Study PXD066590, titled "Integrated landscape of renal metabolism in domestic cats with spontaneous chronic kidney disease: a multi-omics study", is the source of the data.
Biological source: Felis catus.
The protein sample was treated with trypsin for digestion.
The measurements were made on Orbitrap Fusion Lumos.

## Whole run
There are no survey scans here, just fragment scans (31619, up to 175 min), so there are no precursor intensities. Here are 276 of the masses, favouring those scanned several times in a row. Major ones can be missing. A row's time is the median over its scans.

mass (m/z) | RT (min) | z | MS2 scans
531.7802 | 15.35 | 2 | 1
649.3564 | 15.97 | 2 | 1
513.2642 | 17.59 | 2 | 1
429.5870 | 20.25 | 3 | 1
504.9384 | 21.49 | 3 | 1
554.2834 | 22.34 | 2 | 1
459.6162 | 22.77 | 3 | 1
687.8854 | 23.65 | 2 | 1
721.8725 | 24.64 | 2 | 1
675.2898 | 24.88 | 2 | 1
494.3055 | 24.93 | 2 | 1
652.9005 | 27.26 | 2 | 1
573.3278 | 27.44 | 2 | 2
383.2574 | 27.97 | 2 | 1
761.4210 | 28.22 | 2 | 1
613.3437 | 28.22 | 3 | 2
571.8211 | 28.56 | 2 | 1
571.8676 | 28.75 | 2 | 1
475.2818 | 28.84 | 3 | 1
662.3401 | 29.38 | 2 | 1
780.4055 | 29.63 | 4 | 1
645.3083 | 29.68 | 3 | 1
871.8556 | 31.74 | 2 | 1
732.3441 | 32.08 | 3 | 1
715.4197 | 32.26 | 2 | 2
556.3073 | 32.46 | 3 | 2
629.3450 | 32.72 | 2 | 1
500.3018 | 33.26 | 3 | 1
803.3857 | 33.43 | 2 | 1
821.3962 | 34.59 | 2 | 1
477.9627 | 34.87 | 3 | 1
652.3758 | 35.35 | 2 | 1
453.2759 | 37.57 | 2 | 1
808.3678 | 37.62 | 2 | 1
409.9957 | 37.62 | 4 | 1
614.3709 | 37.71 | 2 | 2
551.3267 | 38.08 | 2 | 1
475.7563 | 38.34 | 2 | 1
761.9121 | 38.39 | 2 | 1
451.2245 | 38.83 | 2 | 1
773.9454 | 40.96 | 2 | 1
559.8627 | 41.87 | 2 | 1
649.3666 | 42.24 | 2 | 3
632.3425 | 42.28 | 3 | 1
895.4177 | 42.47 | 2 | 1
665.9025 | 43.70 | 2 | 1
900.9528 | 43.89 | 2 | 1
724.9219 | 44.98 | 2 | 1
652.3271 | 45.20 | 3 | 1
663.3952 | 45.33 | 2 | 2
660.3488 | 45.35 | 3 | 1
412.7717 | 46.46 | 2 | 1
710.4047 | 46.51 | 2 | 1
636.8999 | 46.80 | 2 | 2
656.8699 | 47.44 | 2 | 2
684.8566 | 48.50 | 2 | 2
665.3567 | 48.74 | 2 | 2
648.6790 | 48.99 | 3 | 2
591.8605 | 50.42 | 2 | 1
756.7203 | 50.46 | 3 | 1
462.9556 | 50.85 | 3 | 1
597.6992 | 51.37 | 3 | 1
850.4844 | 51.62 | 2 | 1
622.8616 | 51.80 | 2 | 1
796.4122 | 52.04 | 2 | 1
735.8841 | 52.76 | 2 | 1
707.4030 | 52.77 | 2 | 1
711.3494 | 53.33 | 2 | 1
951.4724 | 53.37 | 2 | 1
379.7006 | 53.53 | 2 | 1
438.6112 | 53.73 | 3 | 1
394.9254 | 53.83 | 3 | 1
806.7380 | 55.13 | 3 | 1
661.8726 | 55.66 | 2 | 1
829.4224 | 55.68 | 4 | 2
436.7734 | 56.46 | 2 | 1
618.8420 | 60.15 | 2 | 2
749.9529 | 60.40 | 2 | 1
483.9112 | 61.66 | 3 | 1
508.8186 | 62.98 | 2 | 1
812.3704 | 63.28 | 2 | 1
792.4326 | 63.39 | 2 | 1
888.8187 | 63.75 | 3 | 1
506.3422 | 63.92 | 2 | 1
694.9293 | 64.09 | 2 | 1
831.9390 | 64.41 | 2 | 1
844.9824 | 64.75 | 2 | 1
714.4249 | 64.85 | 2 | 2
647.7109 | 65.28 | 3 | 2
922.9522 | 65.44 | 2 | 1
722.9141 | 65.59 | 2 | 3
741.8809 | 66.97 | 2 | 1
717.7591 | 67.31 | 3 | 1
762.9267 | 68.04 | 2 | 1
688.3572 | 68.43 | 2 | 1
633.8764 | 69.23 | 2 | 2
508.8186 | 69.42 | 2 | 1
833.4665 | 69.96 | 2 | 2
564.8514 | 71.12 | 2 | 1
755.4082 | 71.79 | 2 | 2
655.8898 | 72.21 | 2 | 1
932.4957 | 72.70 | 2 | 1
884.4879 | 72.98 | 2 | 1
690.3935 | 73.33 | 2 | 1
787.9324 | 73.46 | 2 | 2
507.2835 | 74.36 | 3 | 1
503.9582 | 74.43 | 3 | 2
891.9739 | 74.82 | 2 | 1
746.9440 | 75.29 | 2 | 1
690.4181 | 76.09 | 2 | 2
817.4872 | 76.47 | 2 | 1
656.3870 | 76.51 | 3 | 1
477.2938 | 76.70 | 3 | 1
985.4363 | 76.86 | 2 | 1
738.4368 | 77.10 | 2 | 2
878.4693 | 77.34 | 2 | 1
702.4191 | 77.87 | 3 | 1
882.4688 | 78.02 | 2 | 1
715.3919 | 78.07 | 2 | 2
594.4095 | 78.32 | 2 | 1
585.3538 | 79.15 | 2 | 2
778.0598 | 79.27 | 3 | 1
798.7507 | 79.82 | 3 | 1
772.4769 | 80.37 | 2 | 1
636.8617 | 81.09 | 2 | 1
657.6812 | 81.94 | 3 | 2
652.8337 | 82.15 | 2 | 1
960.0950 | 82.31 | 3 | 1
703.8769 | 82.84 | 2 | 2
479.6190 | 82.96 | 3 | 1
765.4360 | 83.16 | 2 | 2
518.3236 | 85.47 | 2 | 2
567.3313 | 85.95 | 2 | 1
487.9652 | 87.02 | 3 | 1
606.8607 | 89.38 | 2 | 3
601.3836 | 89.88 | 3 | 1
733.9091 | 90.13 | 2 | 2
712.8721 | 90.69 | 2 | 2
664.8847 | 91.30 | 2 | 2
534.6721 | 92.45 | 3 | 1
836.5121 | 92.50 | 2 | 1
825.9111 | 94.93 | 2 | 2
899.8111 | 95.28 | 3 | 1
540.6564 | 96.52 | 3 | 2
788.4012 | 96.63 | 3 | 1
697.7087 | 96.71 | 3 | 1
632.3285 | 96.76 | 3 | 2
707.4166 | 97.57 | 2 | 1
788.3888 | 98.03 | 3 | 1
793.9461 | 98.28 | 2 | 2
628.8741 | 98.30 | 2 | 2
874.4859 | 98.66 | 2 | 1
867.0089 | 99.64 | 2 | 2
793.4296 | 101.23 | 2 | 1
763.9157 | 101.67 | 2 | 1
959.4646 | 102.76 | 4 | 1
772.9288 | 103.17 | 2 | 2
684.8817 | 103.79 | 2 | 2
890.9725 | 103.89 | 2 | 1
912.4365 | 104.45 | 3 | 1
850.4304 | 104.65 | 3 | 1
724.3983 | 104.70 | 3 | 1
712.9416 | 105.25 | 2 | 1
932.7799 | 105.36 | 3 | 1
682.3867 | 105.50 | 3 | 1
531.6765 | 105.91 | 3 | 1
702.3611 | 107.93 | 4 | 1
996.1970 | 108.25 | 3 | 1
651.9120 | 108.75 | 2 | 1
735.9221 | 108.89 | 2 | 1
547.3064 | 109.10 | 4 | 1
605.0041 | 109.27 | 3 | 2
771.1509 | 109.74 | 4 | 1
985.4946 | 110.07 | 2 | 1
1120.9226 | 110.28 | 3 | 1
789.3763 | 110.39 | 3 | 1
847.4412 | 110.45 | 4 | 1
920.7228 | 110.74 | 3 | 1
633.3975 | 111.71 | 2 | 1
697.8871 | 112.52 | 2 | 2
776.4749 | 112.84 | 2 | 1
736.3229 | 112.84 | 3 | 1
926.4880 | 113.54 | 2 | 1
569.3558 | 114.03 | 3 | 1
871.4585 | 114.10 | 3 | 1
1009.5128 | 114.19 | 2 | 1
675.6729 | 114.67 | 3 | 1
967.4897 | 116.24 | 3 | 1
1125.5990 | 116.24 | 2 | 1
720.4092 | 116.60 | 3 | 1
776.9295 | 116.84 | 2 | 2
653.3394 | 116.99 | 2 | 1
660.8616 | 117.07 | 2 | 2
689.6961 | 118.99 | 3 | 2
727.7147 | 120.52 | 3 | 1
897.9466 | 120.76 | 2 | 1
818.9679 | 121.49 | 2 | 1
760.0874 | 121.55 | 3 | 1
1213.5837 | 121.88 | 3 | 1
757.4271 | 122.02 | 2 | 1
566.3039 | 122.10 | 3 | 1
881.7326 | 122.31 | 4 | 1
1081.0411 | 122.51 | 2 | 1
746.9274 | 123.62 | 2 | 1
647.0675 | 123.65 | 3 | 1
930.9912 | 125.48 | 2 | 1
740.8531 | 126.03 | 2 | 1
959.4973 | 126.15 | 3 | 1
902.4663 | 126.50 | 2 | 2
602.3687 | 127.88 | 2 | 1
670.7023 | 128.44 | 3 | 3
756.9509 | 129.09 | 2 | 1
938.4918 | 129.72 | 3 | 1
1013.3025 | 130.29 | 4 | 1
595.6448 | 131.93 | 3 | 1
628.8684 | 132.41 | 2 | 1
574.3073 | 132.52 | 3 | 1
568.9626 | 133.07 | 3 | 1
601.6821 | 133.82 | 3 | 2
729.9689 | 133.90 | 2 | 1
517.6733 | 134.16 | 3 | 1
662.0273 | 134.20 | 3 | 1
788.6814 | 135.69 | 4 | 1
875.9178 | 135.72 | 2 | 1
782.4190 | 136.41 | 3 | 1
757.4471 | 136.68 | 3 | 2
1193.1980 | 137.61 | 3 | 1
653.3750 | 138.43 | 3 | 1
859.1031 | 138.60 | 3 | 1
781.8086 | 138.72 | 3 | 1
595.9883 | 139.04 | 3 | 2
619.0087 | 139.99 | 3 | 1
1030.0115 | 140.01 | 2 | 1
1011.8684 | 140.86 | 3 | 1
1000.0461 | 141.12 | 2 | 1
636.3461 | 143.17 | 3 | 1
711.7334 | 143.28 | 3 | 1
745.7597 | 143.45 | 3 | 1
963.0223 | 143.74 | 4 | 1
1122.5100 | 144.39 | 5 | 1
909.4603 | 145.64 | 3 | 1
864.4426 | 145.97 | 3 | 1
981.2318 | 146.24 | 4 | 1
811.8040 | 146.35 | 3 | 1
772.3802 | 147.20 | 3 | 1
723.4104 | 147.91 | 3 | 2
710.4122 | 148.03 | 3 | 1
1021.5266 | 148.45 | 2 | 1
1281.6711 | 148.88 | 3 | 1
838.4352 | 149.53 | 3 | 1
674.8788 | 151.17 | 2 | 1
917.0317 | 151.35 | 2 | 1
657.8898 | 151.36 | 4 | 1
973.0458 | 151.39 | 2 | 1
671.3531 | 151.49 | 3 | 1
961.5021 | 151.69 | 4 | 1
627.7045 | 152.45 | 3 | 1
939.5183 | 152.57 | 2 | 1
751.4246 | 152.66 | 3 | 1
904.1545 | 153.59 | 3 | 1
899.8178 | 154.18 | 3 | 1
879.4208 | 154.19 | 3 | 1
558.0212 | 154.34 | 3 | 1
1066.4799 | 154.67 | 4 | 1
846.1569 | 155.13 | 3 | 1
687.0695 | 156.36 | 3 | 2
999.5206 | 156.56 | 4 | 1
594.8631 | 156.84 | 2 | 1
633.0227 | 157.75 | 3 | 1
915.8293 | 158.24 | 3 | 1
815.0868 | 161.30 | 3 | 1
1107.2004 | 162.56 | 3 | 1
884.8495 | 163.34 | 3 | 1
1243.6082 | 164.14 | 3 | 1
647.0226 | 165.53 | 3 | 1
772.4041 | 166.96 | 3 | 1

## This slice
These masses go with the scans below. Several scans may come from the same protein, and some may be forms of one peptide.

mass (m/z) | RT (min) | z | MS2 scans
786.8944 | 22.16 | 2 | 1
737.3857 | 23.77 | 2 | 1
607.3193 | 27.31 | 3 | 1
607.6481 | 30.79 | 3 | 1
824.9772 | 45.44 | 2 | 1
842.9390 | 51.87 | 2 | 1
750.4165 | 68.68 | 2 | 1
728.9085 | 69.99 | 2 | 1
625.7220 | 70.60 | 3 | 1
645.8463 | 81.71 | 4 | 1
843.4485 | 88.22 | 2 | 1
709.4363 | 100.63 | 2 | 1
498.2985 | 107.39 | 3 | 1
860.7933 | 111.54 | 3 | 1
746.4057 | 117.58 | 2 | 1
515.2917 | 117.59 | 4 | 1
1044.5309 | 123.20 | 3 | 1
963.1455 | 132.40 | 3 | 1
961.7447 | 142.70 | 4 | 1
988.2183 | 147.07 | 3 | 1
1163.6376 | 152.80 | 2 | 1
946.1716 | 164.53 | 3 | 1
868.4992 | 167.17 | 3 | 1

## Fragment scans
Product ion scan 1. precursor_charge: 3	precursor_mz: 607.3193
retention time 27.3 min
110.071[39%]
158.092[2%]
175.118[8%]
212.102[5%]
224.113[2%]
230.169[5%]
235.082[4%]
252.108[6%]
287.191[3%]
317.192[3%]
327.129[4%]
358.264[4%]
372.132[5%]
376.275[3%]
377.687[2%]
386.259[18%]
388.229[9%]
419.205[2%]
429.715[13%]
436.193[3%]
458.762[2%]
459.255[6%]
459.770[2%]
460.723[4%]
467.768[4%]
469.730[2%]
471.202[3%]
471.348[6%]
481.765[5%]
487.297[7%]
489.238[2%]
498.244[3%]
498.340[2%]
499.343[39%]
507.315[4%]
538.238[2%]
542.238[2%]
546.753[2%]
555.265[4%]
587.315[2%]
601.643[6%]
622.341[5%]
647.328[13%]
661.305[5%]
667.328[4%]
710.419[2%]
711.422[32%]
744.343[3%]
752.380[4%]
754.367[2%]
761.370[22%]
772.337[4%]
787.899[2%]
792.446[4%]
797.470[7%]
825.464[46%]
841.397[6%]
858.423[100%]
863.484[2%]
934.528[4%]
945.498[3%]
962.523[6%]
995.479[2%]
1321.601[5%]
Rank 1: (+229.16)-GVIPDNHPNC(+57.02)VAAAR (confidence 0.99)
Source protein: 2-hydroxyacyl-CoA lyase (HACL1, A0ABI7ZXF7)
Explained peaks: 175.118 = y1 +R; 317.192 = y3 +AA; 388.229 = y4 +A; 487.297 = y5 +V; 647.328 = y6 +C(+57.02); 761.370 = y7 +N; 858.423 = y8 +P; 429.715 = y8++; 995.479 = y9 +H; 498.244 = y9++; 555.265 = y10++ +N; 1321.601 = y12 +PD; 661.305 = y12++; 287.191 = b1 +(+229.16)-G; 386.259 = b2 +V; 499.343 = b3 +I; 711.422 = b5 +PD; 825.464 = b6 +N; 962.523 = b7 +H; 481.765 = b7++; 587.315 = b9++ +PN; 667.328 = b10++ +C(+57.02); 752.380 = b12++ +VA; 787.899 = b13++ +A; 158.092 = y1-NH3; 744.343 = y7-NH3; 841.397 = y8-NH3; 546.753 = y10-NH3++; 945.498 = b7-NH3; 358.264 = a2; 471.348 = a3; 797.470 = a6; 934.528 = a7; 601.643 = precursor-NH3+++; 212.102 = int. PN; 224.113 = int. NH-CO; 252.108 = int. NH; 327.129 = int. PDN; 372.132 = int. PNC(+57.02); 471.202 = int. PNC(+57.02)V; 542.238 = int. PNC(+57.02)VA; 110.071 = H immonium; 230.169 = whole tag

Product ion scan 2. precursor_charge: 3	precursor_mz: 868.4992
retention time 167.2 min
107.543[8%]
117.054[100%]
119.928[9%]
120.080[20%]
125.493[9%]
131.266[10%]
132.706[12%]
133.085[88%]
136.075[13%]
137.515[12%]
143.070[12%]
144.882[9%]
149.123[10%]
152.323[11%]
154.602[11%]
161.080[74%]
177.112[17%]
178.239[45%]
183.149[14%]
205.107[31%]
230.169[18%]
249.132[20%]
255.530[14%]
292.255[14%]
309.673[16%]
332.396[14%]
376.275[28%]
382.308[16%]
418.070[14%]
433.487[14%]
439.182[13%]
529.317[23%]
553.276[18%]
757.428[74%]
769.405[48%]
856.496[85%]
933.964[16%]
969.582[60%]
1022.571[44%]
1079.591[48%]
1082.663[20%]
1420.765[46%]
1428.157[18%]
Rank 1: (+229.16)-ALDLDVLLTPMLGPALNLNAPGR (confidence 0.90)
Source protein: fatty acid amide hydrolase (FAAH, A0ABI8A8D0)
Explained peaks: 1022.571 = y10; 1079.591 = y11 +G; 1420.765 = y14 +PML; 529.317 = b3 +(+229.16)-ALD; 757.428 = b5 +LD; 856.496 = b6 +V; 969.582 = b7 +L; 1082.663 = b8 +L; 230.169 = whole tag

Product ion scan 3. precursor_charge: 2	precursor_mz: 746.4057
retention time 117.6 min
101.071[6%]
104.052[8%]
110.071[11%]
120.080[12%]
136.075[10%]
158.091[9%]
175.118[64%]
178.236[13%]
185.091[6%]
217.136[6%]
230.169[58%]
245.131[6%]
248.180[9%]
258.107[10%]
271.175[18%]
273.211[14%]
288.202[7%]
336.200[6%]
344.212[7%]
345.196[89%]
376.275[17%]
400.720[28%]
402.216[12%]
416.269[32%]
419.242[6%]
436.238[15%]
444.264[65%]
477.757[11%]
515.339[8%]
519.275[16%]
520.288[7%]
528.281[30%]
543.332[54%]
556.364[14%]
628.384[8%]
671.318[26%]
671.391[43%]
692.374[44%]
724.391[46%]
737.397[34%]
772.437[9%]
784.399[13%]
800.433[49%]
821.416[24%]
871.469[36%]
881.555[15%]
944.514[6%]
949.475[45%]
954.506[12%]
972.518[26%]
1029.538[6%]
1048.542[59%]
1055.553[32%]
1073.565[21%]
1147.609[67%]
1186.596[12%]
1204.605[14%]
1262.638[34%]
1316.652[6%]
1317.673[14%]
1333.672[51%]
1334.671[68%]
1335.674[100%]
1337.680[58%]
Rank 1: (+229.16)-DVVQEATTMLR (confidence 0.99)
Source protein: Multifunctional fusion protein (ALDH4A1, A0ABI7YPM2)
Explained peaks: 175.118 = y1 +R; 288.202 = y2 +L; 419.242 = y3 +M; 520.288 = y4 +T; 692.374 = y6 +AT; 821.416 = y7 +E; 949.475 = y8 +Q; 1048.542 = y9 +V; 1147.609 = y10 +V; 345.196 = b1 +(+229.16)-D; 444.264 = b2 +V; 543.332 = b3 +V; 671.391 = b4 +Q; 800.433 = b5 +E; 871.469 = b6 +A; 972.518 = b7 +T; 1073.565 = b8 +T; 1204.605 = b9 +M; 158.091 = y1-NH3; 271.175 = y2-NH3; 402.216 = y3-NH3; 954.506 = b7-H2O; 1055.553 = b8-H2O; 1186.596 = b9-H2O; 416.269 = a2; 515.339 = a3; 772.437 = a5; 737.397 = precursor-H2O++; 217.136 = int. ML-CO; 245.131 = int. ML; 258.107 = int. QE; 101.071 = Q immonium; 104.052 = M immonium; 230.169 = whole tag

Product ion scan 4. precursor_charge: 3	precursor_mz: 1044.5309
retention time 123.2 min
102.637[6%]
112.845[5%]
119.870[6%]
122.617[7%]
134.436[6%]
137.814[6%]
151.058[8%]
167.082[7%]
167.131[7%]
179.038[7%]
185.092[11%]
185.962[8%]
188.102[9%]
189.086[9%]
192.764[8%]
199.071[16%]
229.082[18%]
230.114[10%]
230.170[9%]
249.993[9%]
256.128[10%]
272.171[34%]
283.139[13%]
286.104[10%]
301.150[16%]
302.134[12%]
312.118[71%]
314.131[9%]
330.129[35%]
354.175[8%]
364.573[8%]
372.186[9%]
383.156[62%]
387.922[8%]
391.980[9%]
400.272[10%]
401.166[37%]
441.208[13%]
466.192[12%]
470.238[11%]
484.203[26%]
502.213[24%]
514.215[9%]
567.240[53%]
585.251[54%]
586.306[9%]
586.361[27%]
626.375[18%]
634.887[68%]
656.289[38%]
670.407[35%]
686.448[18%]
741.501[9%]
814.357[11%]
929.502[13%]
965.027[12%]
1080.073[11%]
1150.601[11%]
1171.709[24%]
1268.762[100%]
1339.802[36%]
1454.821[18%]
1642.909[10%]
Rank 1: (+42.01)-ADTATTASAAAASAANTSTDAPPFQLGK(+229.16)PR (confidence 0.99)
Source protein: Sidoreflexin (SFXN5, A0ABI7XKP7)
Explained peaks: 272.171 = y2 +PR; 686.448 = y4 +GK(+229.16); 400.272 = y5++ +L; 1171.709 = y8 +PFQ; 586.361 = y8++; 1268.762 = y9 +P; 634.887 = y9++; 1339.802 = y10 +A; 670.407 = y10++; 1454.821 = y11 +D; 1642.909 = y13 +ST; 929.502 = y15++ +NT; 965.027 = y16++ +A; 1150.601 = y21++; 229.082 = b2 +(+42.01)-AD; 330.129 = b3 +T; 401.166 = b4 +A; 502.213 = b5 +T; 626.375 = y9-NH3++; 312.118 = b3-H2O; 383.156 = b4-H2O; 484.203 = b5-H2O; 585.251 = b6-H2O; 656.289 = b7-H2O; 814.357 = b9-H2O; 302.134 = a3; 189.086 = int. TS; 230.114 = int. ASA; 301.150 = int. ASAA; 470.238 = int. PPFQ; 230.170 = whole tag

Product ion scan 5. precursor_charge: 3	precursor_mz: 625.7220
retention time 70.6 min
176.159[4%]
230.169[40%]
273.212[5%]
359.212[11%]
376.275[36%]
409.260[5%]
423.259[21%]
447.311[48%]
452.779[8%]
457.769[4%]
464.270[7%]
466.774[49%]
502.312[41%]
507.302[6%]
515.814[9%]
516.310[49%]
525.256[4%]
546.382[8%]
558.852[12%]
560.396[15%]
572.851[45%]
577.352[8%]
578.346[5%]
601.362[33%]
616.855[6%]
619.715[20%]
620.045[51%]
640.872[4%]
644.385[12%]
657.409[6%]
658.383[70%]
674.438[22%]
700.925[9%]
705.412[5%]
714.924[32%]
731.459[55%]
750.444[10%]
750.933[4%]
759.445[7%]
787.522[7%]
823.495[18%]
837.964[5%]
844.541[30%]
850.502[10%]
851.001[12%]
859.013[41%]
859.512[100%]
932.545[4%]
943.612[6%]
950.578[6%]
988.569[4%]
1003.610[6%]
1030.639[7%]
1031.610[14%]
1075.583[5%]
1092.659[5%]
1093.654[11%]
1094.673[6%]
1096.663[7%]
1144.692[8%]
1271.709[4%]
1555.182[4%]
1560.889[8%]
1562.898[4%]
Rank 1: (+229.16)-EK(+229.16)ESVLGNLAK(+229.16) (confidence 0.99)
Source protein: alanine transaminase (GPT2, A0ABI7W8L2)
Explained peaks: 376.275 = y1 +K(+229.16); 447.311 = y2 +A; 560.396 = y3 +L; 674.438 = y4 +N; 731.459 = y5 +G; 844.541 = y6 +L; 943.612 = y7 +V; 1030.639 = y8 +S; 359.212 = b1 +(+229.16)-E; 423.259 = b3++ +K(+229.16)E; 932.545 = b4 +S; 466.774 = b4++; 1031.610 = b5 +V; 516.310 = b5++; 1144.692 = b6 +L; 572.851 = b6++; 601.362 = b7++ +G; 658.383 = b8++ +N; 714.924 = b9++ +L; 750.444 = b10++ +A; 657.409 = y4-NH3; 457.769 = b4-H2O++; 507.302 = b5-H2O++; 1003.610 = a5; 619.715 = precursor-H2O+++; 620.045 = precursor-NH3+++; 230.169 = whole tag

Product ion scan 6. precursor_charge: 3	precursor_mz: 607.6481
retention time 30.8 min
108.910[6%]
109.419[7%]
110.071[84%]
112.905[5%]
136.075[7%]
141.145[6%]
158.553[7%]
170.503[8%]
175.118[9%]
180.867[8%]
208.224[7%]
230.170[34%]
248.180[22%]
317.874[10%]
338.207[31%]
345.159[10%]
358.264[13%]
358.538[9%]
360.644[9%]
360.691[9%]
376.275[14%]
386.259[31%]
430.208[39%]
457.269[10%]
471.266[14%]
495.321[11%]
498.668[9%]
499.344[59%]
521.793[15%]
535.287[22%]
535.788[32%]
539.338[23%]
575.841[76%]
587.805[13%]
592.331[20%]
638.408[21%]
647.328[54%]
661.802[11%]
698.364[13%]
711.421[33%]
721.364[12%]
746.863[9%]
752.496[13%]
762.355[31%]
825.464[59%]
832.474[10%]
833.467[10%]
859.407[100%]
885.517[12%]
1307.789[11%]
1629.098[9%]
Against scan 1, this peptide measures about 0.99 Da heavier. Recurring here: that scan's b2, b3, b5, b6, y1 and y6. Shifted by that mass, divided by the ion's charge: that scan's b9++ to 587.805, y7 to 762.355, y8 to 859.407, y8++ to 430.208, y12++ to 661.802.
Rank 1: (+229.16)-GVIPDNHPN(+0.98)C(+57.02)VAAAR (confidence 0.99)
Source protein: 2-hydroxyacyl-CoA lyase (HACL1, A0ABI7ZXF7)
Explained peaks: 175.118 = y1 +R; 647.328 = y6; 762.355 = y7 +N(+0.98); 859.407 = y8 +P; 430.208 = y8++; 661.802 = y12++; 386.259 = b2 +(+229.16)-GV; 499.344 = b3 +I; 711.421 = b5 +PD; 825.464 = b6 +N; 587.805 = b9++ +HPN(+0.98); 358.264 = a2; 110.071 = H immonium; 230.170 = whole tag

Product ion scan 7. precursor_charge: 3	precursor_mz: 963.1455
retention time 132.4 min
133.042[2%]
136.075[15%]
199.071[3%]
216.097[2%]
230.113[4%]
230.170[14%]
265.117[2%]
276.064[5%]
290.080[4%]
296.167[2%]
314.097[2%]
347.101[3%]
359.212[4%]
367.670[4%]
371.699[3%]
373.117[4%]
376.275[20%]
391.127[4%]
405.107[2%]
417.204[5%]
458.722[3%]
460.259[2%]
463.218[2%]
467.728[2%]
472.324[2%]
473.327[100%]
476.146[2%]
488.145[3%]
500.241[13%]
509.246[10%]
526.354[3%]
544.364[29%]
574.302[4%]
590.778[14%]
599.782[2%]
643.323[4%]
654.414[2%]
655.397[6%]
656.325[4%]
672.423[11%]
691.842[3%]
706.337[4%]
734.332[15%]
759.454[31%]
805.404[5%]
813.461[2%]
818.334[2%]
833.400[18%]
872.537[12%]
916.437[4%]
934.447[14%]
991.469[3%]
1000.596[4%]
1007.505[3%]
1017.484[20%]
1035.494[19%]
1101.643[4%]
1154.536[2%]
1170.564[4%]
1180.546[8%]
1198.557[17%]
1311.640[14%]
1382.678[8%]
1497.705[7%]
Rank 1: (+229.16)-ETNC(+57.02)VTTYLADC(+57.02)ETQLSQAPK(+229.16) (confidence 0.99)
Source protein: fatty acid amide hydrolase (FAAH, A0ABI8A8D0)
Explained peaks: 376.275 = y1 +K(+229.16); 473.327 = y2 +P; 544.364 = y3 +A; 672.423 = y4 +Q; 759.454 = y5 +S; 872.537 = y6 +L; 1000.596 = y7 +Q; 1101.643 = y8 +T; 359.212 = b1 +(+229.16)-E; 460.259 = b2 +T; 574.302 = b3 +N; 734.332 = b4 +C(+57.02); 833.400 = b5 +V; 934.447 = b6 +T; 1035.494 = b7 +T; 1198.557 = b8 +Y; 1311.640 = b9 +L; 1382.678 = b10 +A; 1497.705 = b11 +D; 526.354 = y3-H2O; 654.414 = y4-H2O; 655.397 = y4-NH3; 916.437 = b6-H2O; 1017.484 = b7-H2O; 1180.546 = b8-H2O; 706.337 = a4; 805.404 = a5; 1007.505 = a7; 1170.564 = a8; 216.097 = int. TN; 230.113 = int. TQ; 265.117 = int. TY; 276.064 = int. DC(+57.02); 290.080 = int. C(+57.02)E; 347.101 = int. ADC(+57.02); 373.117 = int. C(+57.02)ET-H2O; 391.127 = int. C(+57.02)ET; 405.107 = int. DC(+57.02)E; 463.218 = int. YLAD; 476.146 = int. ADC(+57.02)E; 133.042 = C(cam) immonium; 136.075 = Y immonium; 230.170 = whole tag

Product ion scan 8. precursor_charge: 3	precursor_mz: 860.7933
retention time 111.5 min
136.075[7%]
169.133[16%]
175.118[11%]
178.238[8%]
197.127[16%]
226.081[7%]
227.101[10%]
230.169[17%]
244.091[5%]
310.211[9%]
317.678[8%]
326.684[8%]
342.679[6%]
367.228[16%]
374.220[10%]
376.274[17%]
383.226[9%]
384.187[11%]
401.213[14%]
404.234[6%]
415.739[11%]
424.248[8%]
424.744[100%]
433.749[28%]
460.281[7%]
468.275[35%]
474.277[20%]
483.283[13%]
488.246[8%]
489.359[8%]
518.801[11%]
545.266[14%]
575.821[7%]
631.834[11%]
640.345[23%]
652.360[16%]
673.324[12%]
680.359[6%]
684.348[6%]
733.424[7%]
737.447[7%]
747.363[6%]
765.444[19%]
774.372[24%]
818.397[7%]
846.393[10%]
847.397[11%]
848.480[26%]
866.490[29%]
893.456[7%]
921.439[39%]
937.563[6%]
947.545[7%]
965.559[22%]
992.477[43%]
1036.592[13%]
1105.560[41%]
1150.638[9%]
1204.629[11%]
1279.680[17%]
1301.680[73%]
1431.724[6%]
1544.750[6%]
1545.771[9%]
Rank 1: (+229.16)-HTPSLTVANEPVLAFTQGSPER (confidence 0.99)
Source protein: Multifunctional fusion protein (ALDH4A1, A0ABI7YPM2)
Explained peaks: 175.118 = y1 +R; 401.213 = y3 +PE; 488.246 = y4 +S; 545.266 = y5 +G; 673.324 = y6 +Q; 774.372 = y7 +T; 921.439 = y8 +F; 992.477 = y9 +A; 1105.560 = y10 +L; 1204.629 = y11 +V; 1301.680 = y12 +P; 367.228 = b1 +(+229.16)-H; 468.275 = b2 +T; 652.360 = b4 +PS; 326.684 = b4++; 765.444 = b5 +L; 383.226 = b5++; 866.490 = b6 +T; 433.749 = b6++; 965.559 = b7 +V; 483.283 = b7++; 1036.592 = b8 +A; 518.801 = b8++; 1150.638 = b9 +N; 575.821 = b9++; 1279.680 = b10 +E; 640.345 = b10++; 384.187 = y3-NH3; 317.678 = b4-H2O++; 374.220 = b5-H2O++; 848.480 = b6-H2O; 424.744 = b6-H2O++; 947.545 = b7-H2O; 474.277 = b7-H2O++; 631.834 = b10-NH3++; 680.359 = b11-NH3++; 737.447 = a5; 937.563 = a7; 169.133 = int. PV-CO; 197.127 = int. PV; 226.081 = int. NE-H2O; 227.101 = int. EP; 244.091 = int. NE; 310.211 = int. PVL; 230.169 = whole tag

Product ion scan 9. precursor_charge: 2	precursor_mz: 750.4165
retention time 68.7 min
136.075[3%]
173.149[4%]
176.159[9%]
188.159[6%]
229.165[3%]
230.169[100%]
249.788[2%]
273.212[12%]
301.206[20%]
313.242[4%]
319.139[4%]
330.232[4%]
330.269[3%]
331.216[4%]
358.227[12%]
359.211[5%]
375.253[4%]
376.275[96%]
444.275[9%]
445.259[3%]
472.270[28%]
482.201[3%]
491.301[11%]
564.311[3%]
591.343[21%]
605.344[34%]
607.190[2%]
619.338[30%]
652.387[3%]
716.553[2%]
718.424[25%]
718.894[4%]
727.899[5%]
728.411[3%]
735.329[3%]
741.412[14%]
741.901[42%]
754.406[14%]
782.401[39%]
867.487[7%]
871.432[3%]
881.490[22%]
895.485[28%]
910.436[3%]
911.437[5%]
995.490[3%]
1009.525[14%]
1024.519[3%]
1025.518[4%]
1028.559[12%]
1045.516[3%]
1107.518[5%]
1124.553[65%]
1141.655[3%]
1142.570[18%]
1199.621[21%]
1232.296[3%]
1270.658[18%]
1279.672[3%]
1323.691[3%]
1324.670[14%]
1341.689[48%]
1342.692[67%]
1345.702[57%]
Rank 1: (+229.16)-AGNFYINDK(+229.16) (confidence 0.99)
Source protein: Multifunctional fusion protein (ALDH4A1, A0ABI7YPM2)
Explained peaks: 376.275 = y1 +K(+229.16); 491.301 = y2 +D; 605.344 = y3 +N; 718.424 = y4 +I; 881.490 = y5 +Y; 1028.559 = y6 +F; 1199.621 = y8 +GN; 301.206 = b1 +(+229.16)-A; 358.227 = b2 +G; 472.270 = b3 +N; 619.338 = b4 +F; 782.401 = b5 +Y; 895.485 = b6 +I; 1009.525 = b7 +N; 1124.553 = b8 +D; 1107.518 = b8-NH3; 273.212 = a1; 330.232 = a2; 444.275 = a3; 591.343 = a4; 754.406 = a5; 867.487 = a6; 741.412 = precursor-H2O++; 741.901 = precursor-NH3++; 319.139 = int. GNF; 482.201 = int. GNFY; 136.075 = Y immonium; 230.169 = whole tag

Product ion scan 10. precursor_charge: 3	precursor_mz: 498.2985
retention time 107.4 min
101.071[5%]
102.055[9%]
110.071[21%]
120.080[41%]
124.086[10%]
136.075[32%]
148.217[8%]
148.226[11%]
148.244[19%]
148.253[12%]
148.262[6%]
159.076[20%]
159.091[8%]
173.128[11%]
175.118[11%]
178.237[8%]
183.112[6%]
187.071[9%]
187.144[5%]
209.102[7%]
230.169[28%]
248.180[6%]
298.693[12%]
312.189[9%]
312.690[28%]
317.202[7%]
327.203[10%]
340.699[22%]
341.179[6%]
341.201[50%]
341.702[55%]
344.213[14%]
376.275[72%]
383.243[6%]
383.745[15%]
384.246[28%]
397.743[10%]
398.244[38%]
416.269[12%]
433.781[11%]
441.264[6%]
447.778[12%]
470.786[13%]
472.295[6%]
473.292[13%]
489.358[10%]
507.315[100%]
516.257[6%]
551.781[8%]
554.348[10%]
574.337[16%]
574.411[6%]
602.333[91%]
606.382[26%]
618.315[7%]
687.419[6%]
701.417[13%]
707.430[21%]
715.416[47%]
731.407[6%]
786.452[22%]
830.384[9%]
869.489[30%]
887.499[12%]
Rank 1: (+229.16)-SVGELATVMK(+229.16) (confidence 0.99)
Source protein: Myeloperoxidase (MPO, A0ABI7ZAM4)
Explained peaks: 376.275 = y1 +K(+229.16); 507.315 = y2 +M; 606.382 = y3 +V; 707.430 = y4 +T; 317.202 = b1 +(+229.16)-S; 416.269 = b2 +V; 473.292 = b3 +G; 602.333 = b4 +E; 715.416 = b5 +L; 786.452 = b6 +A; 887.499 = b7 +T; 869.489 = b7-H2O; 574.337 = a4; 687.419 = a5; 102.055 = E immonium; 230.169 = whole tag

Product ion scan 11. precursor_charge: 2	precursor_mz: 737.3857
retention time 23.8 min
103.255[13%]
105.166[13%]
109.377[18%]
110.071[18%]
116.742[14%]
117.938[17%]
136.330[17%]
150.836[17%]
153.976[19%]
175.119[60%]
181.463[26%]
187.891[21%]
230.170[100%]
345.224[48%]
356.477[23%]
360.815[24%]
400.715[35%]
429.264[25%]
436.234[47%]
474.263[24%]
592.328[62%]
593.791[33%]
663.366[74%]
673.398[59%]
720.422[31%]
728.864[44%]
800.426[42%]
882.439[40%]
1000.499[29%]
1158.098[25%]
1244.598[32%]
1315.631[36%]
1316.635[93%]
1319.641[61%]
Rank 1: (+229.16)-GAAYAHAEEGIR (confidence 0.99)
Source protein: 2-hydroxyacyl-CoA lyase (HACL1, A0ABI7ZXF7)
Explained peaks: 175.119 = y1 +R; 345.224 = y3 +GI; 474.263 = y4 +E; 882.439 = y8; 429.264 = b3 +(+229.16)-GAA; 592.328 = b4 +Y; 663.366 = b5 +A; 800.426 = b6 +H; 400.715 = b6++; 436.234 = b7++ +A; 1000.499 = b8 +E; 593.791 = b10++ +EG; 728.864 = precursor-NH3++; 110.071 = H immonium; 230.170 = whole tag

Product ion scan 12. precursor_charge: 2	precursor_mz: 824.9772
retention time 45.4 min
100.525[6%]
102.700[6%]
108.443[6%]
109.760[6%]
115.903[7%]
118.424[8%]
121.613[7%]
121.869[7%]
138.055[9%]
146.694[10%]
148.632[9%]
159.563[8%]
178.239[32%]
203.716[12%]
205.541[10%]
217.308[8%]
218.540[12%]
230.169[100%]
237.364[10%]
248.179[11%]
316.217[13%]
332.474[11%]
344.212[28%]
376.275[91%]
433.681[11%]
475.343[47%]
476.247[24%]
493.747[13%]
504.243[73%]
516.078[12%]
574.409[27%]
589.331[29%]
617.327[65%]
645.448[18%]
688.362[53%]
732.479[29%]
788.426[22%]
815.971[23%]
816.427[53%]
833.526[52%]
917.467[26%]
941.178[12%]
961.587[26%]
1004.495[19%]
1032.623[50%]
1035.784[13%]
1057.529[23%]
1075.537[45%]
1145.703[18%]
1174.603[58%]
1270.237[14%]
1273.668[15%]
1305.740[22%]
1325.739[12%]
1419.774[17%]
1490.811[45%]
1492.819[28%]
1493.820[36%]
Rank 1: (+229.16)-NC(+57.02)IAQTSAVVK(+229.16) (confidence 0.99)
Source protein: Protein MIX23 (MIX23, A0ABI7YVM6)
Explained peaks: 376.275 = y1 +K(+229.16); 475.343 = y2 +V; 574.409 = y3 +V; 645.448 = y4 +A; 732.479 = y5 +S; 833.526 = y6 +T; 961.587 = y7 +Q; 1032.623 = y8 +A; 1145.703 = y9 +I; 1305.740 = y10 +C(+57.02); 344.212 = b1 +(+229.16)-N; 504.243 = b2 +C(+57.02); 617.327 = b3 +I; 688.362 = b4 +A; 816.427 = b5 +Q; 917.467 = b6 +T; 1004.495 = b7 +S; 1075.537 = b8 +A; 1174.603 = b9 +V; 1273.668 = b10 +V; 1057.529 = b8-H2O; 316.217 = a1; 476.247 = a2; 589.331 = a3; 788.426 = a5; 815.971 = precursor-H2O++; 230.169 = whole tag

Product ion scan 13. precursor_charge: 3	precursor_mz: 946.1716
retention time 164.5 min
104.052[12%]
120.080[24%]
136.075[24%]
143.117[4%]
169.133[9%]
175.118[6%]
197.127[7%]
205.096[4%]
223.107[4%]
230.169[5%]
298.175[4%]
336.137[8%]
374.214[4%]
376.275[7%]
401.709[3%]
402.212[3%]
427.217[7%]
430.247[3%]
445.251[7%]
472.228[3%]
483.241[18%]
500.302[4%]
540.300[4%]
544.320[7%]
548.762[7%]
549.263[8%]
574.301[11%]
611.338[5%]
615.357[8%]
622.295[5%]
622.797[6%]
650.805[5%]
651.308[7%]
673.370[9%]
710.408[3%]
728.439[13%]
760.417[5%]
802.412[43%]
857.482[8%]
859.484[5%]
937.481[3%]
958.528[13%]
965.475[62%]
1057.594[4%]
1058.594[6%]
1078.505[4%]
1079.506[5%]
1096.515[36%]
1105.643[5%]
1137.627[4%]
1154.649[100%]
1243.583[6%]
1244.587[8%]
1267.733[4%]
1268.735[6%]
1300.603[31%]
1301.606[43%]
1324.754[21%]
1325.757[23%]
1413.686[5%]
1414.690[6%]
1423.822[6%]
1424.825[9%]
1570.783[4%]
Rank 1: (+229.16)-TQDVEYMFGIVGIPVTEIAVAAQR (confidence 0.99)
Source protein: 2-hydroxyacyl-CoA lyase (HACL1, A0ABI7ZXF7)
Explained peaks: 175.118 = y1 +R; 374.214 = y3 +AQ; 445.251 = y4 +A; 544.320 = y5 +V; 615.357 = y6 +A; 728.439 = y7 +I; 857.482 = y8 +E; 958.528 = y9 +T; 1057.594 = y10 +V; 1154.649 = y11 +P; 1267.733 = y12 +I; 1324.754 = y13 +G; 1423.822 = y14 +V; 574.301 = b3 +(+229.16)-TQD; 673.370 = b4 +V; 802.412 = b5 +E; 965.475 = b6 +Y; 1096.515 = b7 +M; 1243.583 = b8 +F; 1300.603 = b9 +G; 1413.686 = b10 +I; 1137.627 = y11-NH3; 1078.505 = b7-H2O; 937.481 = a6; 169.133 = int. PV-CO; 197.127 = int. PV; 205.096 = int. FG; 298.175 = int. PVT; 336.137 = int. MFG; 427.217 = int. PVTE; 540.300 = int. PVTEI; 611.338 = int. PVTEIA; 104.052 = M immonium; 120.080 = F immonium; 136.075 = Y immonium; 230.169 = whole tag; 1058.594 = y10 isotope; 1079.506 = b7-H2O isotope; 1244.587 = b8 isotope; 1268.735 = y12 isotope; 1301.606 = b9 isotope; 1325.757 = y13 isotope; 1414.690 = b10 isotope; 1424.825 = y14 isotope

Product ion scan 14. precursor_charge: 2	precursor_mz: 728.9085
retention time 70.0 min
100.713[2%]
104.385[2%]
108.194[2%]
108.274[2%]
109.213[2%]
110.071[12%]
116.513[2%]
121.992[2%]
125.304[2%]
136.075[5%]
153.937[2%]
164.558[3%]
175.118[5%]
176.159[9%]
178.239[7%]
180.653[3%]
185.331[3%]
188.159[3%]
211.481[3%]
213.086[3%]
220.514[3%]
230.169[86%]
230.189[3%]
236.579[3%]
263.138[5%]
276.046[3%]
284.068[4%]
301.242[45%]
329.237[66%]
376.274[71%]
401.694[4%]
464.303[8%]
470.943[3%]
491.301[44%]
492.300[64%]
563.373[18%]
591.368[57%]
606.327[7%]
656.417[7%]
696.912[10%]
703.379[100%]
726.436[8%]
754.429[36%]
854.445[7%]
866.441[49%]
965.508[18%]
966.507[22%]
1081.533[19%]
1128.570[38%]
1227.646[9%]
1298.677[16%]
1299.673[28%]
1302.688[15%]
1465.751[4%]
Rank 1: (+229.16)-VYVYPDDK(+229.16) (confidence 0.99)
Source protein: Multifunctional fusion protein (ALDH4A1, A0ABI7YPM2)
Explained peaks: 376.274 = y1 +K(+229.16); 491.301 = y2 +D; 606.327 = y3 +D; 703.379 = y4 +P; 866.441 = y5 +Y; 965.508 = y6 +V; 1128.570 = y7 +Y; 329.237 = b1 +(+229.16)-V; 492.300 = b2 +Y; 591.368 = b3 +V; 754.429 = b4 +Y; 966.507 = b6 +PD; 1081.533 = b7 +D; 301.242 = a1; 464.303 = a2; 563.373 = a3; 726.436 = a4; 213.086 = int. PD; 263.138 = int. YV; 136.075 = Y immonium; 230.169 = whole tag

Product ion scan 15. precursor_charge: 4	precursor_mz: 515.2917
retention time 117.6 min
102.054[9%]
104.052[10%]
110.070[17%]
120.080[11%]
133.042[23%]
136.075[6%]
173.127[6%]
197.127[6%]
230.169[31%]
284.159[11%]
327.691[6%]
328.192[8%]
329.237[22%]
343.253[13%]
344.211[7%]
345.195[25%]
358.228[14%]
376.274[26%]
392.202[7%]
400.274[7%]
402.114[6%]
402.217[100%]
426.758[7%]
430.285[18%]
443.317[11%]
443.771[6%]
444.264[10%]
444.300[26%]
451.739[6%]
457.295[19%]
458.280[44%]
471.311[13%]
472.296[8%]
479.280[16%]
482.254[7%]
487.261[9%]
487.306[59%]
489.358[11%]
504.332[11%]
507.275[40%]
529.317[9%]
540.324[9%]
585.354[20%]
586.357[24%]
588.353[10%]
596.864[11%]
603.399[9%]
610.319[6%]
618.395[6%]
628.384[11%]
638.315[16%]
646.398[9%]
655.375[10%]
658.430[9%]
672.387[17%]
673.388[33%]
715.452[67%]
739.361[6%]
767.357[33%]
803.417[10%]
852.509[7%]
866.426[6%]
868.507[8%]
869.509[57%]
Rank 1: (+229.16)-GGYMEVINLHPEIK(+229.16) (confidence 0.99)
Source protein: alanine transaminase (GPT2, A0ABI7W8L2)
Explained peaks: 376.274 = y1 +K(+229.16); 489.358 = y2 +I; 618.395 = y3 +E; 715.452 = y4 +P; 358.228 = y4++; 852.509 = y5 +H; 426.758 = y5++; 540.324 = y7++ +NL; 596.864 = y8++ +I; 646.398 = y9++ +V; 344.211 = b2 +(+229.16)-GG; 507.275 = b3 +Y; 638.315 = b4 +M; 767.357 = b5 +E; 866.426 = b6 +V; 588.353 = y8-NH3++; 479.280 = a3; 610.319 = a4; 739.361 = a5; 102.054 = E immonium; 104.052 = M immonium; 110.070 = H immonium; 136.075 = Y immonium; 230.169 = whole tag

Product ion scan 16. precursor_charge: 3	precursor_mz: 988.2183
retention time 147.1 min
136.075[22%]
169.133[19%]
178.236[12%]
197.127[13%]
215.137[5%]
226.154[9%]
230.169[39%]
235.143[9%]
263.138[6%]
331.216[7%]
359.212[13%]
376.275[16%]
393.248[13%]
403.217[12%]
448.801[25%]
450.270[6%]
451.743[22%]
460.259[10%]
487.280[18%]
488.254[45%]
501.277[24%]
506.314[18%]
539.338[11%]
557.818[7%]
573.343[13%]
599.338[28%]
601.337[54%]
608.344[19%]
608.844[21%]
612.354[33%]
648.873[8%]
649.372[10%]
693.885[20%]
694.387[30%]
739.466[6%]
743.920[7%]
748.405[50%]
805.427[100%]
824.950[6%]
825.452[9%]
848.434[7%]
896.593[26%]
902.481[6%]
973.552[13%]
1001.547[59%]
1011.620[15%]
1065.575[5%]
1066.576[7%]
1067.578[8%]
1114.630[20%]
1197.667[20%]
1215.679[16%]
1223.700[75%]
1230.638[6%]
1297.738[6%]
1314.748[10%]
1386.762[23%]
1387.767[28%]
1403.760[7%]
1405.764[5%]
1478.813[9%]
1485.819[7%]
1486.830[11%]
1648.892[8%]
Rank 1: (+229.16)-EEIFGPVLTVYVYPDDK(+229.16)YK(+229.16) (confidence 0.99)
Source protein: Multifunctional fusion protein (ALDH4A1, A0ABI7YPM2)
Explained peaks: 376.275 = y1 +K(+229.16); 539.338 = y2 +Y; 896.593 = y3 +K(+229.16); 448.801 = y3++; 1011.620 = y4 +D; 506.314 = y4++; 1223.700 = y6 +PD; 612.354 = y6++; 1386.762 = y7 +Y; 693.885 = y7++; 1485.819 = y8 +V; 1648.892 = y9 +Y; 824.950 = y9++; 359.212 = b1 +(+229.16)-E; 488.254 = b2 +E; 601.337 = b3 +I; 748.405 = b4 +F; 805.427 = b5 +G; 902.481 = b6 +P; 1001.547 = b7 +V; 1114.630 = b8 +L; 1215.679 = b9 +T; 1314.748 = b10 +V; 1197.667 = b9-H2O; 331.216 = a1; 460.259 = a2; 573.343 = a3; 973.552 = a7; 169.133 = int. PV-CO; 197.127 = int. PV; 215.137 = int. LT; 235.143 = int. VY-CO; 263.138 = int. VY; 848.434 = int. PDDK(+229.16)Y; 136.075 = Y immonium; 230.169 = whole tag; 694.387 = y7++ isotope; 825.452 = y9++ isotope; 1387.767 = y7 isotope; 1486.830 = y8 isotope

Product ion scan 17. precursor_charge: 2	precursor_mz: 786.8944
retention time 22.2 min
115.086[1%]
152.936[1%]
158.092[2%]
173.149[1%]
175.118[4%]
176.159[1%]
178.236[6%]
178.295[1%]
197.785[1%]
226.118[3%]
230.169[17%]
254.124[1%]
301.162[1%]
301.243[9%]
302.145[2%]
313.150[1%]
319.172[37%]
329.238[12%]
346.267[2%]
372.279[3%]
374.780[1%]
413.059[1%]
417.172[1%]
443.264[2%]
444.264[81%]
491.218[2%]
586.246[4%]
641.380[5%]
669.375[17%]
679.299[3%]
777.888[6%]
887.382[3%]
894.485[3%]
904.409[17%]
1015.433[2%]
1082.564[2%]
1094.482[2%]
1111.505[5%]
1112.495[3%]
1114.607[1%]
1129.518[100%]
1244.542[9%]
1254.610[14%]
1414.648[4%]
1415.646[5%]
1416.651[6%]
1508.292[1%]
Rank 1: (+229.16)-VDPQPQSTGDGSR (confidence 0.99)
Source protein: Trans-golgi network protein 2 (EPS15L1, A0ABI7W0I8)
Explained peaks: 175.118 = y1 +R; 319.172 = y3 +GS; 491.218 = y5 +GD; 679.299 = y7 +ST; 904.409 = y9 +PQ; 1129.518 = y11 +PQ; 1244.542 = y12 +D; 329.238 = b1 +(+229.16)-V; 444.264 = b2 +D; 669.375 = b4 +PQ; 894.485 = b6 +PQ; 1082.564 = b8 +ST; 1254.610 = b10 +GD; 158.092 = y1-NH3; 301.162 = y3-H2O; 302.145 = y3-NH3; 417.172 = y4-NH3; 887.382 = y9-NH3; 1015.433 = y10-NH3; 1111.505 = y11-H2O; 1112.495 = y11-NH3; 301.243 = a1; 641.380 = a4; 777.888 = precursor-H2O++; 226.118 = int. PQ; 313.150 = int. PQS; 586.246 = int. PQSTGD; 230.169 = whole tag

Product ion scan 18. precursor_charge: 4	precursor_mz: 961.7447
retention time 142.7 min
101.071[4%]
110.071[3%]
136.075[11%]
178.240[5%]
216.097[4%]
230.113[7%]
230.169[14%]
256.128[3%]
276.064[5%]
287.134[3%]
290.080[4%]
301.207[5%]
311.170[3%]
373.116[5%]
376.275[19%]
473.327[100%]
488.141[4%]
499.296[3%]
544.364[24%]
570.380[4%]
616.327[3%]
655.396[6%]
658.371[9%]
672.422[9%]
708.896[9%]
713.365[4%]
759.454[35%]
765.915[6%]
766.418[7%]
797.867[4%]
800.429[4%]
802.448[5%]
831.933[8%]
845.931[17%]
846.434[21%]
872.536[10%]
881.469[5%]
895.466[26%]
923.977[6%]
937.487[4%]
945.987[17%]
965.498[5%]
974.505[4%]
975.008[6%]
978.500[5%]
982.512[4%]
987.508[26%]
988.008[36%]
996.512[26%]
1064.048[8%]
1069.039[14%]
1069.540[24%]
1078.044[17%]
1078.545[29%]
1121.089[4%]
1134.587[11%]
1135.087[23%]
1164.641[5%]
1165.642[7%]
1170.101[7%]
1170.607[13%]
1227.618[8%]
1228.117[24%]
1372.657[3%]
Against scan 7, the neutral mass is about 956.54 Da heavier. The peaks in common include that scan's y1, y2, y3, y4, y5 and y6.
Rank 1: (+229.16)-AWEVNK(+229.16)ETNC(+57.02)VTTYLADC(+57.02)ETQLSQAPK(+229.16) (confidence 0.99)
Source protein: fatty acid amide hydrolase (FAAH, A0ABI8A8D0)
Explained peaks: 376.275 = y1 +K(+229.16); 473.327 = y2 +P; 544.364 = y3 +A; 672.422 = y4 +Q; 759.454 = y5 +S; 872.536 = y6 +L; 301.207 = b1 +(+229.16)-A; 616.327 = b3 +WE; 658.371 = b7++; 708.896 = b8++ +T; 765.915 = b9++ +N; 845.931 = b10++ +C(+57.02); 895.466 = b11++ +V; 945.987 = b12++ +T; 996.512 = b13++ +T; 1078.044 = b14++ +Y; 1134.587 = b15++ +L; 1170.101 = b16++ +A; 1227.618 = b17++ +D; 655.396 = y4-NH3; 987.508 = b13-H2O++; 988.008 = b13-NH3++; 1069.039 = b14-H2O++; 1069.540 = b14-NH3++; 216.097 = int. TN; 230.113 = int. TQ; 276.064 = int. DC(+57.02); 287.134 = int. SQA; 290.080 = int. C(+57.02)E; 101.071 = Q immonium; 136.075 = Y immonium; 230.169 = whole tag; 766.418 = b9++ isotope; 846.434 = b10++ isotope; 1078.545 = b14++ isotope; 1135.087 = b15++ isotope; 1170.607 = b16++ isotope

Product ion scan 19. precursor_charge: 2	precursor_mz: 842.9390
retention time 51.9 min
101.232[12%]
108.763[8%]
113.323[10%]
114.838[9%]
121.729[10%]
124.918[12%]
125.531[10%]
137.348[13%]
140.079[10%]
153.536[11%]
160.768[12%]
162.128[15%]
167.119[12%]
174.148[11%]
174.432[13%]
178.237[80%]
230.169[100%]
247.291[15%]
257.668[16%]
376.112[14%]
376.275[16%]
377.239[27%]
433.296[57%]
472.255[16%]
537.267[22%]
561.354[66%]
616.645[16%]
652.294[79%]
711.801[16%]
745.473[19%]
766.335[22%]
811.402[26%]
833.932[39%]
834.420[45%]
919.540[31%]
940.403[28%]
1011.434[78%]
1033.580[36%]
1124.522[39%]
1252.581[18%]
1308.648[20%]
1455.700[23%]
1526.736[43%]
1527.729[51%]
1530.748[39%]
Rank 1: (+229.16)-FC(+57.02)DNSSAIQGK(+229.16) (confidence 0.99)
Source protein: phosphoribosylformylglycinamidine synthase (PFAS, A0ABI8AJN8)
Explained peaks: 376.275 = y1 +K(+229.16); 433.296 = y2 +G; 561.354 = y3 +Q; 745.473 = y5 +AI; 919.540 = y7 +SS; 1033.580 = y8 +N; 1308.648 = y10 +C(+57.02)D; 377.239 = b1 +(+229.16)-F; 537.267 = b2 +C(+57.02); 652.294 = b3 +D; 766.335 = b4 +N; 940.403 = b6 +SS; 1011.434 = b7 +A; 1124.522 = b8 +I; 1252.581 = b9 +Q; 833.932 = precursor-H2O++; 834.420 = precursor-NH3++; 230.169 = whole tag

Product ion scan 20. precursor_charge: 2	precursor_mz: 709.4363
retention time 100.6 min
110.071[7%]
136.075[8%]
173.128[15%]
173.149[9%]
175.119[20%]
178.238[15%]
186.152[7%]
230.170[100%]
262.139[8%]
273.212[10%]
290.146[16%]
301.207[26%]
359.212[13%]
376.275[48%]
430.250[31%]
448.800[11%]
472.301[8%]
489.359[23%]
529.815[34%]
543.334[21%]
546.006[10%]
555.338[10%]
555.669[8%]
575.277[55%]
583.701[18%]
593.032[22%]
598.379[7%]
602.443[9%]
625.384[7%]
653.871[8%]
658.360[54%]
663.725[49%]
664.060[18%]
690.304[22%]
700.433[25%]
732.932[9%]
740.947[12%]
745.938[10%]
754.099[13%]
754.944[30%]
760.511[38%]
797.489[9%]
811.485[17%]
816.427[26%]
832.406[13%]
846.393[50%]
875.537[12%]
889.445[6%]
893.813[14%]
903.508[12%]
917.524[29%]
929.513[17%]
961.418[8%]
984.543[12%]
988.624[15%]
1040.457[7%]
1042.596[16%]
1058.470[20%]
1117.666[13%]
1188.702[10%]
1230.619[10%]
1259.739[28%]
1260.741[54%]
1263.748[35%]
Rank 1: (+229.16)-AELDGTILK(+229.16) (confidence 0.99)
Source protein: Paraspeckle component 1 (PSPC1, A0ABI7ZN31)
Explained peaks: 376.275 = y1 +K(+229.16); 489.359 = y2 +L; 602.443 = y3 +I; 760.511 = y5 +GT; 875.537 = y6 +D; 988.624 = y7 +L; 1117.666 = y8 +E; 301.207 = b1 +(+229.16)-A; 430.250 = b2 +E; 543.334 = b3 +L; 658.360 = b4 +D; 816.427 = b6 +GT; 929.513 = b7 +I; 1042.596 = b8 +L; 273.212 = a1; 700.433 = precursor-H2O++; 230.170 = whole tag

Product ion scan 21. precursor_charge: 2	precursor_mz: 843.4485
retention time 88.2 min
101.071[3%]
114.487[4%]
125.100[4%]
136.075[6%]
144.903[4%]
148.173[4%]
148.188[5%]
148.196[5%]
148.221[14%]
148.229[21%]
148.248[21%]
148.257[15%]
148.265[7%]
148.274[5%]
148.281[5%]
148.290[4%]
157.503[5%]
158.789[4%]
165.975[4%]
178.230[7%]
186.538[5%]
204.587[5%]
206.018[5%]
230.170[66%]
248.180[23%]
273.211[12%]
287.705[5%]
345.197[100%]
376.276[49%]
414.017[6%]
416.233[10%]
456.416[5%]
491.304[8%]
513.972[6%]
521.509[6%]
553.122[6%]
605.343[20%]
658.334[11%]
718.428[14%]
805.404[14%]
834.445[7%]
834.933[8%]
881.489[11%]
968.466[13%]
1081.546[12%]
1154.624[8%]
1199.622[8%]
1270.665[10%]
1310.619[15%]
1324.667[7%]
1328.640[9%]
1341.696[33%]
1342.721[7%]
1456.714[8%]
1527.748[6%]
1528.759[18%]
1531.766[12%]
Against scan 9, the neutral mass is about 186.06 Da heavier. Shared peaks include that scan's y1, y2, y3, y4, y5 and y8. Moved by the same mass: scan 9's b3 to 658.334 (b5 here), b4 to 805.404 (b6 here), b5 to 968.466 (b7 here), b6 to 1081.546 (b8 here), b8 to 1310.619 (b10 here).
Rank 1: (+229.16)-N(+0.98)AAGNFYINDK(+229.16) (confidence 0.99)
Source protein: Multifunctional fusion protein (ALDH4A1, A0ABI7YPM2)
Explained peaks: 376.276 = y1 +K(+229.16); 491.304 = y2 +D; 605.343 = y3 +N; 718.428 = y4 +I; 881.489 = y5 +Y; 1199.622 = y8 +GNF; 1270.665 = y9 +A; 1341.696 = y10 +A; 345.197 = b1 +(+229.16)-N(+0.98); 416.233 = b2 +A; 658.334 = b5 +AGN; 805.404 = b6 +F; 968.466 = b7 +Y; 1081.546 = b8 +I; 1310.619 = b10 +ND; 1324.667 = y10-NH3; 834.445 = precursor-H2O++; 834.933 = precursor-NH3++; 136.075 = Y immonium; 230.170 = whole tag

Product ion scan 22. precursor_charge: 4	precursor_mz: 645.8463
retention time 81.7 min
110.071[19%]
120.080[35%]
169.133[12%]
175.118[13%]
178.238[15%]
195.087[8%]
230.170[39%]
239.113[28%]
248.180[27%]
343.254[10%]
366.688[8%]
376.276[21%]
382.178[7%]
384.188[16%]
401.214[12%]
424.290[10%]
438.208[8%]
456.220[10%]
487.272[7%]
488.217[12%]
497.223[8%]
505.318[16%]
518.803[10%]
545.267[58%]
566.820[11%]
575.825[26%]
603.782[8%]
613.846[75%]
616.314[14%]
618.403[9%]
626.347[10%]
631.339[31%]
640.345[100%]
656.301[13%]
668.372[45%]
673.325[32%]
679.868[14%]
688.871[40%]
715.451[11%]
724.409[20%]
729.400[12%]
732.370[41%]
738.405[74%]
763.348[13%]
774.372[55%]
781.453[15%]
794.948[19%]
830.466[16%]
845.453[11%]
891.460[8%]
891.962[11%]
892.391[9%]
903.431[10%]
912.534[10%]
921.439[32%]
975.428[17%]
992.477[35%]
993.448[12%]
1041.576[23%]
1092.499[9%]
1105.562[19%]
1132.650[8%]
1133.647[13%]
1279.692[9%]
The same neutral mass as scan 8, in a different charge state, but 30 min earlier. Recurring here: that scan's y1, y3, y5, y6, y7, y8, y9 and y10.
Rank 1: (+229.16)-HTPSLTVANEPVLAFTQGSPER (confidence 0.99)
Source protein: Multifunctional fusion protein (ALDH4A1, A0ABI7YPM2)
Explained peaks: 175.118 = y1 +R; 401.214 = y3 +PE; 545.267 = y5 +GS; 673.325 = y6 +Q; 774.372 = y7 +T; 921.439 = y8 +F; 992.477 = y9 +A; 1105.562 = y10 +L; 518.803 = b8++; 575.825 = b9++ +N; 1279.692 = b10 +E; 640.345 = b10++; 688.871 = b11++ +P; 738.405 = b12++ +V; 794.948 = b13++ +L; 830.466 = b14++ +A; 384.188 = y3-NH3; 656.301 = y6-NH3; 903.431 = y8-H2O; 566.820 = b9-H2O++; 631.339 = b10-H2O++; 679.868 = b11-H2O++; 729.400 = b12-H2O++; 110.071 = H immonium; 120.080 = F immonium; 230.170 = whole tag

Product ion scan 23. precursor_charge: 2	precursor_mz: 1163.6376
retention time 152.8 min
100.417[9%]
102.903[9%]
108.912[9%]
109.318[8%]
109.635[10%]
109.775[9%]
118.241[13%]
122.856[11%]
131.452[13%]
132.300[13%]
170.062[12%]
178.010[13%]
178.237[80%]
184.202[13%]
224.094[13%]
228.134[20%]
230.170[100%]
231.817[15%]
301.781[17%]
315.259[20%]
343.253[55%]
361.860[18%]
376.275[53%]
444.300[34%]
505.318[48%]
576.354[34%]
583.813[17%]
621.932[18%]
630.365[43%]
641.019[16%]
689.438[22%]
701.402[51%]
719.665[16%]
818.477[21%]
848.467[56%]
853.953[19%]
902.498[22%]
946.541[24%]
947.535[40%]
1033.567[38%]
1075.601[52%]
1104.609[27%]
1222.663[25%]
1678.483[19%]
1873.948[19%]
Rank 1: (+229.16)-ITGEAFVQFASQELAEK(+229.16) (confidence 0.99)
Source protein: RRM domain-containing protein (HNRNPF, A0ABI7WIR5)
Explained peaks: 376.275 = y1 +K(+229.16); 505.318 = y2 +E; 576.354 = y3 +A; 689.438 = y4 +L; 818.477 = y5 +E; 946.541 = y6 +Q; 1033.567 = y7 +S; 1104.609 = y8 +A; 343.253 = b1 +(+229.16)-I; 444.300 = b2 +T; 630.365 = b4 +GE; 701.402 = b5 +A; 848.467 = b6 +F; 947.535 = b7 +V; 1075.601 = b8 +Q; 1222.663 = b9 +F; 315.259 = a1; 228.134 = int. VQ; 230.170 = whole tag

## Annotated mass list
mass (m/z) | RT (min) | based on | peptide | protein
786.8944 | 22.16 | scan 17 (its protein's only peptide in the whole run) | (+229.16)-VDPQPQSTGDGSR | EPS15L1 (rests on one peptide)
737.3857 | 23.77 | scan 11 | (+229.16)-GAAYAHAEEGIR | HACL1
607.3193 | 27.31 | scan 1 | (+229.16)-GVIPDNHPNC(+57.02)VAAAR | HACL1
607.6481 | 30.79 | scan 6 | (+229.16)-GVIPDNHPN(+0.98)C(+57.02)VAAAR | HACL1
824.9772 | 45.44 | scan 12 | (+229.16)-NC(+57.02)IAQTSAVVK(+229.16) | MIX23
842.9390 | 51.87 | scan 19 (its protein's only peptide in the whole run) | (+229.16)-FC(+57.02)DNSSAIQGK(+229.16) | PFAS (rests on one peptide)
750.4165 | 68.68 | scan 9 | (+229.16)-AGNFYINDK(+229.16) | ALDH4A1
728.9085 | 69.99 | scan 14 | (+229.16)-VYVYPDDK(+229.16) | ALDH4A1
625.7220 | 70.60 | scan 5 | (+229.16)-EK(+229.16)ESVLGNLAK(+229.16) | GPT2
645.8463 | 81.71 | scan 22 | (+229.16)-HTPSLTVANEPVLAFTQGSPER | ALDH4A1
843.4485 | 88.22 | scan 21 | (+229.16)-N(+0.98)AAGNFYINDK(+229.16) | ALDH4A1
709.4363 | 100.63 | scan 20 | (+229.16)-AELDGTILK(+229.16) | PSPC1
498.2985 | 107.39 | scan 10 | (+229.16)-SVGELATVMK(+229.16) | MPO
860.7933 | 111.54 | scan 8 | (+229.16)-HTPSLTVANEPVLAFTQGSPER | ALDH4A1
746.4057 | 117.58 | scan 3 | (+229.16)-DVVQEATTMLR | ALDH4A1
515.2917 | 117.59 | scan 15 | (+229.16)-GGYMEVINLHPEIK(+229.16) | GPT2
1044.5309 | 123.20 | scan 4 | (+42.01)-ADTATTASAAAASAANTSTDAPPFQLGK(+229.16)PR | SFXN5
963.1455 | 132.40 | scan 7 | (+229.16)-ETNC(+57.02)VTTYLADC(+57.02)ETQLSQAPK(+229.16) | FAAH
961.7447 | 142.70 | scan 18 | (+229.16)-AWEVNK(+229.16)ETNC(+57.02)VTTYLADC(+57.02)ETQLSQAPK(+229.16) | FAAH
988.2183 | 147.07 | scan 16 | (+229.16)-EEIFGPVLTVYVYPDDK(+229.16)YK(+229.16) | ALDH4A1
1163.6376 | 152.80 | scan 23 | (+229.16)-ITGEAFVQFASQELAEK(+229.16) | HNRNPF
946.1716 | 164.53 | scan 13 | (+229.16)-TQDVEYMFGIVGIPVTEIAVAAQR | HACL1
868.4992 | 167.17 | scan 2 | (+229.16)-ALDLDVLLTPMLGPALNLNAPGR | FAAH

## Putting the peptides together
- Scans 1, 6, 11 and 13: 3 peptides of 2-hydroxyacyl-CoA lyase (HACL1, A0ABI7ZXF7). These scans cover residues 29-52, 226-237 and 255-269 of its 626 residues.
- Scans 2, 7 and 18: 3 peptides of fatty acid amide hydrolase (FAAH, A0ABI8A8D0). These scans cover residues 189-215 and 549-571 of its 664 residues.
- Scans 3, 8, 9, 14, 16, 21 and 22: 6 peptides of Multifunctional fusion protein (ALDH4A1, A0ABI7YPM2). These scans cover residues 26-47, 446-464 and 488-509 of its 607 residues.
- Scans 5 and 15: 2 peptides of alanine transaminase (GPT2, A0ABI7W8L2). These scans cover residues 508-521 and 562-572 of its 724 residues.